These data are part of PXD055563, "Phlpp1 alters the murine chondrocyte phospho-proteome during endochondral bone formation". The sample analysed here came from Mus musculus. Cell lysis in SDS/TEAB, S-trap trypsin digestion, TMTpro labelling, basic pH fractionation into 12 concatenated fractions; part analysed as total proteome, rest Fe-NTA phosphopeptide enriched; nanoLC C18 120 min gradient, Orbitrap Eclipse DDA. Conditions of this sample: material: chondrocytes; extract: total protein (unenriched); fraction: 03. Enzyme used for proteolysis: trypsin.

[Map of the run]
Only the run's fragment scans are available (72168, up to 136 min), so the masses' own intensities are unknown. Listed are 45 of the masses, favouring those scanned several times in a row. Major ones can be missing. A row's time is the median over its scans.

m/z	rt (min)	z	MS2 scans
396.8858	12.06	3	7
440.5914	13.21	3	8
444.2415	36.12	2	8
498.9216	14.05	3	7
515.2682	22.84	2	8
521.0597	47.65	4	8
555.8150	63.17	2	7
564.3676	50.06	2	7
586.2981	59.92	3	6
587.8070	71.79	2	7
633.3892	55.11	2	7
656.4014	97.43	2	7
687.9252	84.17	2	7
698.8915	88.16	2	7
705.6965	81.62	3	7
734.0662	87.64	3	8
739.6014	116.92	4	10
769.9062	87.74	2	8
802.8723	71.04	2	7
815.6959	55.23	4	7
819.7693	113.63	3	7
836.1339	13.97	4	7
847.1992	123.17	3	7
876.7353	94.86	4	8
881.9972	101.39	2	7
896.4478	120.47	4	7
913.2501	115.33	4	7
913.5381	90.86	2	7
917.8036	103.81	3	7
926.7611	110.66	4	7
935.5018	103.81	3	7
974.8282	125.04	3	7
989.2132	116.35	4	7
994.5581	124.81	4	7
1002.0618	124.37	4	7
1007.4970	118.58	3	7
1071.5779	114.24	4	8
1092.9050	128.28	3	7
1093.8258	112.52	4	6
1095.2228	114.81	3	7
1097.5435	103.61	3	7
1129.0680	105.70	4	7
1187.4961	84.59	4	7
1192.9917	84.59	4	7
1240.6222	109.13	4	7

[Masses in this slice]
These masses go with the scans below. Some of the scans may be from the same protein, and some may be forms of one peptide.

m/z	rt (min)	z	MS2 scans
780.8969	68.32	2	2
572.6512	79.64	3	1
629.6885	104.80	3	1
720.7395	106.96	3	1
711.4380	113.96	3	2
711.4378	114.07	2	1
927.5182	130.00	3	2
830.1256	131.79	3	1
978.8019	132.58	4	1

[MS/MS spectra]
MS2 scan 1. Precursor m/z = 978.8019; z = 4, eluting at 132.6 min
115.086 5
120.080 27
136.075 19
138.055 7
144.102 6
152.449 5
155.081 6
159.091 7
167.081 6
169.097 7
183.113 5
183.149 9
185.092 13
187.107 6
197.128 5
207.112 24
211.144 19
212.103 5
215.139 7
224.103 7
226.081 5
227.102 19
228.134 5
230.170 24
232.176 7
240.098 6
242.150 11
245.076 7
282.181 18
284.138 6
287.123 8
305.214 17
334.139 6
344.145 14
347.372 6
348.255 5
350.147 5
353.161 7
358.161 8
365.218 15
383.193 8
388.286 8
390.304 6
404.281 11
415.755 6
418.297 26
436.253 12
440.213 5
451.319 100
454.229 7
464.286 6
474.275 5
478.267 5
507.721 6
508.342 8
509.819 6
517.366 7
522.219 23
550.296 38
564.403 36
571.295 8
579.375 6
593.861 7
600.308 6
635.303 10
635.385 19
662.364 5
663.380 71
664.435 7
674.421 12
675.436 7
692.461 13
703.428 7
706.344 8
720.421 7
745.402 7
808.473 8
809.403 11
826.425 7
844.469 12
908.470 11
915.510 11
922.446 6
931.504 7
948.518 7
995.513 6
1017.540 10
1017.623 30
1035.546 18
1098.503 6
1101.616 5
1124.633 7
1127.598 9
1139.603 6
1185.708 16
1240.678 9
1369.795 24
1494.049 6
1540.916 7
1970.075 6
Labelled peaks:
mz,ion
120.080,Imm-F
159.091,Imm-W
282.181,internal-PLA
305.214,intact tag
436.253,b1
451.319,y1
454.229,internal-PEVQ
550.296,b2
564.403,y2
635.385,a3
663.380,b3
675.436,y3-NH3
692.461,y3
948.518,b6
1017.540,b7-H2O
1017.623,y6
1035.546,b7
1185.708,y8
1369.795,y10
First choice: [TMTpro]-MNIPSTSPWSVPLPLATVFTVPSPAPEVQLK[TMTpro] (90%)
Protein: Nuclear pore complex protein Nup98-Nup96 (Nup98, Q6PFD9)

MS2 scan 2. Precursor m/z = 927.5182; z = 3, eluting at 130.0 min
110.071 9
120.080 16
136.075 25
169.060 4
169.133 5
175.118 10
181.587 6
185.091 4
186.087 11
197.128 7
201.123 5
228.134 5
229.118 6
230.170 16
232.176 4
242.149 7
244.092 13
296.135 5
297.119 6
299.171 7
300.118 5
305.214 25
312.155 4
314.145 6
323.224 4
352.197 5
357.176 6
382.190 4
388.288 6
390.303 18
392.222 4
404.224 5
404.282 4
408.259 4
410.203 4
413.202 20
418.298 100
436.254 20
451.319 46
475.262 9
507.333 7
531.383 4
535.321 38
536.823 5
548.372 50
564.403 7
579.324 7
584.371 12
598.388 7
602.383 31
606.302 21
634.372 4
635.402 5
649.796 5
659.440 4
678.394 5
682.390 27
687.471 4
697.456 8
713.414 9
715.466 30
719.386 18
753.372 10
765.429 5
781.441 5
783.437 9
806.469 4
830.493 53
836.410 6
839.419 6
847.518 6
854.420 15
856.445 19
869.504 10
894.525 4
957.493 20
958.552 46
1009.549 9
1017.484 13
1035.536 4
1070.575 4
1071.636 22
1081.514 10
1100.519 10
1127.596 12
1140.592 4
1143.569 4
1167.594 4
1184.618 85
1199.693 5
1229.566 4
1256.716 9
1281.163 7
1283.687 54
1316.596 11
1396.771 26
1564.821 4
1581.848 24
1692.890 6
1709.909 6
Labelled peaks:
mz,ion
110.071,Imm-H
175.118,y1
185.091,internal-PS
186.087,internal-QG
201.123,internal-SL
228.134,internal-GGL
229.118,internal-LD
242.149,internal-QL
244.092,internal-DQ
299.171,internal-LQG
305.214,intact tag
314.145,internal-QGQ
352.197,internal-LTH
357.176,internal-LDQ
382.190,internal-HLM
390.303,a1
404.224,y3
413.202,internal-PSLD
418.298,b1
475.262,y4
584.371,b3-H2O
602.383,b3
606.302,y5
687.471,a4
697.456,b4-H2O
715.466,b4
719.386,y6
830.493,b5
839.419,y7-NH3
856.445,y7
957.493,y8
958.552,b6
1070.575,y9
1071.636,b7
1127.596,y10
1167.594,y11-NH3
1184.618,y11
1199.693,b8
1256.716,b9
1283.687,y12
1396.771,y13
1564.821,y15-NH3
1581.848,y15
1692.890,y16-NH3
1709.909,y16
First choice: [TMTpro]-LPSLDQLQGQLVGGLTHLMAQTR (99%)
Protein: Large ribosomal subunit protein uL10m (Mrpl10, Q3TBW2)

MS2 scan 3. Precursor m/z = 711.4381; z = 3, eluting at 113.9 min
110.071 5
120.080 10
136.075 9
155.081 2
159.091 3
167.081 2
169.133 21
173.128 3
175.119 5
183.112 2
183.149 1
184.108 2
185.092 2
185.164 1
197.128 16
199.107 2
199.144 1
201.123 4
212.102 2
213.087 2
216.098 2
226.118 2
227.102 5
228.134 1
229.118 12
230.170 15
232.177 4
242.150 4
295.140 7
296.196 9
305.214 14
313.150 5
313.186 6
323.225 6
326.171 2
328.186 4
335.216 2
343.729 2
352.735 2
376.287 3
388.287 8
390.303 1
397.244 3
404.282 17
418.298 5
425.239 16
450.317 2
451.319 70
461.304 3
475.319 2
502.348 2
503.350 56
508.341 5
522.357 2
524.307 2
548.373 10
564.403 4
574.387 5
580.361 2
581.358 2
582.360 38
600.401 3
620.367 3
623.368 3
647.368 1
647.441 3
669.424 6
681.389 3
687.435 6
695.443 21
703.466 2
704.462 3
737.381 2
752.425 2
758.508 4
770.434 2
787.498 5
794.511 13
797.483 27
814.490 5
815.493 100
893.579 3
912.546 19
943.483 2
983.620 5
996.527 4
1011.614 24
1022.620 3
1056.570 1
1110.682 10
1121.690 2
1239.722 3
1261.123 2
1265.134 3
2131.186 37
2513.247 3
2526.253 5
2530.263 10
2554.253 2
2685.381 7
Labelled peaks:
mz,ion
167.081,internal-PS-H2O
169.133,internal-VP-CO
185.092,internal-PS
197.128,internal-VP
199.144,internal-VV
201.123,internal-VE-CO
216.098,internal-SQ
226.118,internal-QP
229.118,internal-VE
295.140,internal-PSQ-H2O
296.196,internal-PVV
305.214,intact tag
313.150,internal-PSQ
328.186,internal-VVE
376.287,a1
404.282,b1
425.239,internal-PVVE
451.319,y1
503.350,b2
524.307,internal-PVVEV
582.360,y2
600.401,b3
669.424,b4-H2O
687.435,b4
695.443,y3
787.498,a5
794.511,y4
797.483,b5-H2O
815.493,b5
893.579,y5
912.546,b6
983.620,a7
1011.614,b7
1022.620,y6
1110.682,b8
1121.690,y7
1239.722,b9
First choice: [TMTpro]-VVPSQPVVEVVLMK[TMTpro] (99%)
Protein: Nucleolus and neural progenitor protein (Nepro, Q8R2U2)

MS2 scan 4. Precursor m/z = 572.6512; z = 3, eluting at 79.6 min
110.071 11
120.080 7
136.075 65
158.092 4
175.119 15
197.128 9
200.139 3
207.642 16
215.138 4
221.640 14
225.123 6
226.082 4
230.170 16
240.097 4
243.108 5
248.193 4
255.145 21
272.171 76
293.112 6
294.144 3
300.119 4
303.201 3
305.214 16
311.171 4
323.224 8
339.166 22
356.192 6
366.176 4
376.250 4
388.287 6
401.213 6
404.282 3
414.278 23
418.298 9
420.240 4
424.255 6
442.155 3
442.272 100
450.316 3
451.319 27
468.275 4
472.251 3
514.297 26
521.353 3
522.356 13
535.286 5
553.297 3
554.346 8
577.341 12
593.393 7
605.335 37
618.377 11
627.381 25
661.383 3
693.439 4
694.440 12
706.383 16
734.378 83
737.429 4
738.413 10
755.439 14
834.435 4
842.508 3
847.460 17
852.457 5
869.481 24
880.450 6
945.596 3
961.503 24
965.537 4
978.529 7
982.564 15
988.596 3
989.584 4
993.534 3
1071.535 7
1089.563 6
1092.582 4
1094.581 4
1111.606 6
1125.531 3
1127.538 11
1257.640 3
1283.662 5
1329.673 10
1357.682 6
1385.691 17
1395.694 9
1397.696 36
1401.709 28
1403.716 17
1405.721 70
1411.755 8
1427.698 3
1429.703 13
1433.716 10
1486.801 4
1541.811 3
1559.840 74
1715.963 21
Labelled peaks:
mz,ion
110.071,Imm-H
136.075,Imm-Y
158.092,y1-NH3
175.119,y1
221.640,b1²⁺
243.108,internal-NQ
255.145,y2-NH3
272.171,y2
293.112,internal-YE
305.214,intact tag
356.192,internal-LNQ
401.213,y3
414.278,a1
442.272,b1
472.251,b5-H2O²⁺
514.297,y4
577.341,a2
605.335,b2
627.381,y5
706.383,a3
734.378,b3
737.429,y6-H2O
738.413,y6-NH3
755.439,y6
847.460,b4
852.457,y7-NH3
869.481,y7
961.503,b5
965.537,y8-NH3
982.564,y8
1089.563,b6
1094.581,y9-NH3
1111.606,y9
1257.640,y10-NH3
1541.811,b10
First choice: [TMTpro]-HYELNQLLEPR (99%)
Protein: Nuclear pore complex protein Nup98-Nup96 (Nup98, Q6PFD9)

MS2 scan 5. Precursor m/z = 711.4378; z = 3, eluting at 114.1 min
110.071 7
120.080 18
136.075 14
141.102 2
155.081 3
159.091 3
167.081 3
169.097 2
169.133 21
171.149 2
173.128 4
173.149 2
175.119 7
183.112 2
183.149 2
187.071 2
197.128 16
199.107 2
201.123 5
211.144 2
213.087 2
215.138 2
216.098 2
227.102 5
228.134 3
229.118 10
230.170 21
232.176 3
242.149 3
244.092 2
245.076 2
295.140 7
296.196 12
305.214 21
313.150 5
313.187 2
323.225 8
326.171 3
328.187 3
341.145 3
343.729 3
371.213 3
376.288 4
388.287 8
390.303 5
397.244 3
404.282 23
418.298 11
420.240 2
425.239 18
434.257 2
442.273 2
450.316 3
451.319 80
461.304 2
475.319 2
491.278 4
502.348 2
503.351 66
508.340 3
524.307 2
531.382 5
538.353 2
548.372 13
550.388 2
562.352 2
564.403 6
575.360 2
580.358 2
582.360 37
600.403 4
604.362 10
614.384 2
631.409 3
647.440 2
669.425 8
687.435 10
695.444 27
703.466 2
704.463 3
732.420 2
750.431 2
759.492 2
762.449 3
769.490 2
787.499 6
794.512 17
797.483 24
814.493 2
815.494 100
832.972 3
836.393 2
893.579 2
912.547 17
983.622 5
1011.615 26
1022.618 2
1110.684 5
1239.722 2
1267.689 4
Same precursor as scan 3 and at about the same time. Recurring here: that scan's b8, b9, y1, y2, y3, y4, y5 and y6.
Labelled peaks:
mz,ion
169.133,internal-VP-CO
197.128,internal-VP
201.123,internal-VE-CO
216.098,internal-SQ
229.118,internal-VE
295.140,internal-PSQ-H2O
296.196,internal-PVV
305.214,intact tag
313.150,internal-PSQ
328.187,internal-VVE
376.288,a1
404.282,b1
425.239,internal-PVVE
451.319,y1
503.351,b2
524.307,internal-PVVEV
582.360,y2
600.403,b3
669.425,b4-H2O
687.435,b4
695.444,y3
787.499,a5
794.512,y4
797.483,b5-H2O
815.494,b5
893.579,y5
912.547,b6
983.622,a7
1011.615,b7
1022.618,y6
1110.684,b8
1239.722,b9
First choice: [TMTpro]-VVPSQPVVEVVLMK[TMTpro] (99%)
Protein: Nucleolus and neural progenitor protein (Nepro, Q8R2U2)

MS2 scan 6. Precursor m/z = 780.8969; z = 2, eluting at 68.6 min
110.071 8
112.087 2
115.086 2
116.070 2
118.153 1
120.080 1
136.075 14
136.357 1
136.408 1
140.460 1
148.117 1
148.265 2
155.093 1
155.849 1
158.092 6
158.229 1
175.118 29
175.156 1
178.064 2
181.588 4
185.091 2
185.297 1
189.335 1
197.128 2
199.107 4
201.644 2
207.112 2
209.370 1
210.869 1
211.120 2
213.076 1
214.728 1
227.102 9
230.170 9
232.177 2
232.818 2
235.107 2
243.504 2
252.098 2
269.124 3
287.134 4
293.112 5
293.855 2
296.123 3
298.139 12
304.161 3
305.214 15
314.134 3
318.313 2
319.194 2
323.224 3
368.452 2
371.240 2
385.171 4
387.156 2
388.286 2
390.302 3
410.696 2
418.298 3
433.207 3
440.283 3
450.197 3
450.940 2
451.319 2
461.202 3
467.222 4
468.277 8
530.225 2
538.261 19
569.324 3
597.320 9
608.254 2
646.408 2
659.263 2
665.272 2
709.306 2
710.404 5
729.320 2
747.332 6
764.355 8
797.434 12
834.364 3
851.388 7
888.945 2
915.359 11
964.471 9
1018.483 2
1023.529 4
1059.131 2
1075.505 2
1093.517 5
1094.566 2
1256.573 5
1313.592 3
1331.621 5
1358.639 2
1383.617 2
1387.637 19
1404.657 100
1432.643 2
Labelled peaks:
mz,ion
112.087,Imm-R-NH3
136.075,Imm-Y
158.092,y1-NH3
175.118,y1
287.134,y2-NH3
296.123,internal-SPE-H2O
298.139,internal-PEA
304.161,y2
305.214,intact tag
314.134,internal-SPE
385.171,internal-SPEA
440.283,a1
450.197,y3-NH3
461.202,internal-PEAY
467.222,y3
468.277,b1
538.261,y4
569.324,a2
597.320,b2
710.404,b3
747.332,y6-NH3
764.355,y6
797.434,b4
834.364,y7-NH3
851.388,y7
964.471,y8
1023.529,b6
1075.505,y9-H2O
1093.517,y9
1094.566,b7
First choice: [TMTpro]-YEISPEAYER (99%)
Protein: Tubulin-folding cofactor B (Tbcb, Q9D1E6)

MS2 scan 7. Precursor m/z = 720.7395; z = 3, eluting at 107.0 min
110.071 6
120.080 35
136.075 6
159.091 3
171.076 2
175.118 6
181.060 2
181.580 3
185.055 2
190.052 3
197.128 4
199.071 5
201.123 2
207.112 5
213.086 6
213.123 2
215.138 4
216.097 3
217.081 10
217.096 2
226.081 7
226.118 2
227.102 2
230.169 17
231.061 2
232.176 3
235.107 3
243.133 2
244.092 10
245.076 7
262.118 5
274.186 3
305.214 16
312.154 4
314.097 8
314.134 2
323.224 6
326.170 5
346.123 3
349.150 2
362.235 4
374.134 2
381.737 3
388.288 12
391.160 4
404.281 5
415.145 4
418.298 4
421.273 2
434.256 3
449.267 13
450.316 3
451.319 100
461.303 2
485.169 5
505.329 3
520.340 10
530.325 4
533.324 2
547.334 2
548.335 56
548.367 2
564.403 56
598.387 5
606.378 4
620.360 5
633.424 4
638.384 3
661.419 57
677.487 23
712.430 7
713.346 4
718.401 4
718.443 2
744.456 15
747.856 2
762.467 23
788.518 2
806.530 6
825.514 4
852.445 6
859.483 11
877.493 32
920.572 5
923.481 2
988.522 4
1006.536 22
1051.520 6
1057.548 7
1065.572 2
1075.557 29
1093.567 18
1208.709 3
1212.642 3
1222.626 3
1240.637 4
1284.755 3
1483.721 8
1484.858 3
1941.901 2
Labelled peaks:
mz,ion
120.080,Imm-F
197.128,internal-LT-H2O
199.071,internal-TD-H2O
207.112,internal-SF-CO
215.138,internal-LT
216.097,internal-NE-CO
217.081,internal-TD
217.096,internal-SF-H2O
226.081,internal-NE-H2O
235.107,internal-SF
243.133,internal-EL
244.092,internal-NE
245.076,internal-DE
262.118,internal-FN
305.214,intact tag
346.123,internal-TDE
349.150,internal-SFN
362.235,b1
391.160,internal-FNE
421.273,a2
449.267,b2
451.319,y1
520.340,a3
530.325,b3-H2O
548.335,b3
564.403,y2
633.424,a4
661.419,b4
677.487,y3
744.456,b5-H2O
762.467,b5
788.518,y4-H2O
806.530,y4
859.483,b6-H2O
877.493,b6
920.572,y5
988.522,b7-H2O
1006.536,b7
1065.572,a8
1075.557,b8-H2O
1093.567,b8
1212.642,a9
1222.626,b9-H2O
1240.637,b9
1483.721,b11
First choice: [TMTpro]-GSVLTDESFNELLK[TMTpro] (99%)
Protein: Toll-like receptor 2 (Tlr2, Q9QUN7)

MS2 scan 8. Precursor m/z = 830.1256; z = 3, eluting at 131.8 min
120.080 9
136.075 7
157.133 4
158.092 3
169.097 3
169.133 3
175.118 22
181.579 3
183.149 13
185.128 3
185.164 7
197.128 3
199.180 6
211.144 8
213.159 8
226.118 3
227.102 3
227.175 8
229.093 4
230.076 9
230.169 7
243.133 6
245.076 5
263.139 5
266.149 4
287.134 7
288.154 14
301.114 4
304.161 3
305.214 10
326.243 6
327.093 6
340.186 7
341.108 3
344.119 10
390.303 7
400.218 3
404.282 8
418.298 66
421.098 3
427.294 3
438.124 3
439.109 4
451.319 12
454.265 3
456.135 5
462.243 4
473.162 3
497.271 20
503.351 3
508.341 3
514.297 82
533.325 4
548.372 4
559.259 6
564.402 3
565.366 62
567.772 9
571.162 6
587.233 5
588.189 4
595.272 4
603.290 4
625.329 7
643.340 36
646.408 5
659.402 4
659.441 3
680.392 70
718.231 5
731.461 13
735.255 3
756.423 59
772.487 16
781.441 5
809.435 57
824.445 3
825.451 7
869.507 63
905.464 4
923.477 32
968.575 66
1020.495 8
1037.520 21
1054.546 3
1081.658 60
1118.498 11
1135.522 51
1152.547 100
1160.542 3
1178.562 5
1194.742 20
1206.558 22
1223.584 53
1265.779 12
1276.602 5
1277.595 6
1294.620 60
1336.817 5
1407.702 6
Labelled peaks:
mz,ion
120.080,Imm-F
157.133,internal-AI-CO
158.092,y1-NH3
175.118,y1
183.149,internal-PI-CO
185.128,internal-AI
185.164,internal-LV-CO
199.180,internal-IL-CO
211.144,internal-PI
213.159,internal-LV
227.102,internal-EP
227.175,internal-IL
229.093,internal-NN
230.076,internal-ND
243.133,internal-LE
245.076,internal-DE
287.134,y2-NH3
301.114,internal-NDA
304.161,y2
305.214,intact tag
326.243,internal-ILV
340.186,internal-LEP
344.119,internal-NND
390.303,a1
400.218,y3-NH3
418.298,b1
473.162,internal-DENN
497.271,y4-NH3
514.297,y4
565.366,b2
625.329,y5-H2O
643.340,y5
680.392,b3
756.423,y6
781.441,a4
809.435,b4
824.445,precursor-NH3³⁺
869.507,y7
905.464,b5-H2O
923.477,b5
968.575,y8
1020.495,b6-NH3
1037.520,b6
1081.658,y9
1135.522,b7-NH3
1152.547,b7
1194.742,y10
1206.558,b8-NH3
1223.584,b8
1265.779,y11
1276.602,b9-H2O
1277.595,b9-NH3
1294.620,b9
1336.817,y12
1407.702,b10
First choice: [TMTpro]-LFDENNDAAILVLLEPIER (99%)
Protein: Toll-like receptor 2 (Tlr2, Q9QUN7)

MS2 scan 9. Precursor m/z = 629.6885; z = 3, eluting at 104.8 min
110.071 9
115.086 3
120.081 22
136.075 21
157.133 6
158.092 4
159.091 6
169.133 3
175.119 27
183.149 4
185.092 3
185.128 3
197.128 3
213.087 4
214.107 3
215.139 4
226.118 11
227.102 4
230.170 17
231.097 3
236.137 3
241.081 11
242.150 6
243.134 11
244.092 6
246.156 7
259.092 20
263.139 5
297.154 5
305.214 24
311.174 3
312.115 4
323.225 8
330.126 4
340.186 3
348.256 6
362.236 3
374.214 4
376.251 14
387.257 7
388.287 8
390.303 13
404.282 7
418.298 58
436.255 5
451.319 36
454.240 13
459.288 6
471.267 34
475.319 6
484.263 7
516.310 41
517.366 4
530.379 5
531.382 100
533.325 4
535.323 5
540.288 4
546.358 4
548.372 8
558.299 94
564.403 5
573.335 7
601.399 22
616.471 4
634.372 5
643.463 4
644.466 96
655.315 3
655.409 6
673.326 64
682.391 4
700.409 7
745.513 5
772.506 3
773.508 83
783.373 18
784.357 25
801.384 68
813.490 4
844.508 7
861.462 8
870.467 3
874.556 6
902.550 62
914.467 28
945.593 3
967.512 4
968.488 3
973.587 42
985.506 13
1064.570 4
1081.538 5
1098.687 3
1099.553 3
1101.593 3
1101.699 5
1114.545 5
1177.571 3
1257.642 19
Labelled peaks:
mz,ion
157.133,internal-AL-CO
158.092,y1-NH3
175.119,y1
185.092,internal-SP
185.128,internal-AL
215.139,internal-LE-CO
226.118,internal-PQ
231.097,internal-EE-CO
236.137,y4²⁺
241.081,internal-EE-H2O
242.150,internal-LQ
243.134,internal-LE
244.092,internal-QD
246.156,y2
259.092,internal-EE
297.154,internal-PQA
305.214,intact tag
374.214,y3
390.303,a1
418.298,b1
454.240,y4-NH3
471.267,y4
531.382,b2
540.288,y5-H2O
558.299,y5
616.471,a3
644.466,b3
655.315,y6-H2O
673.326,y6
745.513,a4
773.508,b4
783.373,y7-H2O
784.357,y7-NH3
801.384,y7
874.556,a5
902.550,b5
914.467,y8
945.593,a6
973.587,b6
985.506,y9
1114.545,y10
First choice: [TMTpro]-LLLEEALQDSPQAR (99%)
Protein: DCC-interacting protein 13-beta (Appl2, Q8K3G9)

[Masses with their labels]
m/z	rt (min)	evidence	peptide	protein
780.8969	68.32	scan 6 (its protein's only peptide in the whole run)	[TMTpro]-YEISPEAYER	Tbcb (rests on one peptide)
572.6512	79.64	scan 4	[TMTpro]-HYELNQLLEPR	Nup98
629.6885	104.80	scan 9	[TMTpro]-LLLEEALQDSPQAR	Appl2
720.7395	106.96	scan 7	[TMTpro]-GSVLTDESFNELLK[TMTpro]	Tlr2
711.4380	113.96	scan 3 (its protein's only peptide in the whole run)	[TMTpro]-VVPSQPVVEVVLMK[TMTpro]	Nepro (rests on one peptide)
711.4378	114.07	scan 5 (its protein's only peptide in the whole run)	[TMTpro]-VVPSQPVVEVVLMK[TMTpro]	Nepro (rests on one peptide)
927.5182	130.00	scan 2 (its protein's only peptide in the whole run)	[TMTpro]-LPSLDQLQGQLVGGLTHLMAQTR	Mrpl10 (rests on one peptide)
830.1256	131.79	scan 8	[TMTpro]-LFDENNDAAILVLLEPIER	Tlr2
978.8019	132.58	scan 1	[TMTpro]-MNIPSTSPWSVPLPLATVFTVPSPAPEVQLK[TMTpro]	Nup98

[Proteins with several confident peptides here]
- Scans 1 and 4: 2 peptides of Nuclear pore complex protein Nup98-Nup96 (Nup98, Q6PFD9). These scans cover residues 1076-1106 and 1502-1512 of its 1816 residues.
- Scans 7 and 8: 2 peptides of Toll-like receptor 2 (Tlr2, Q9QUN7). These scans cover residues 258-271 and 724-742 of its 784 residues.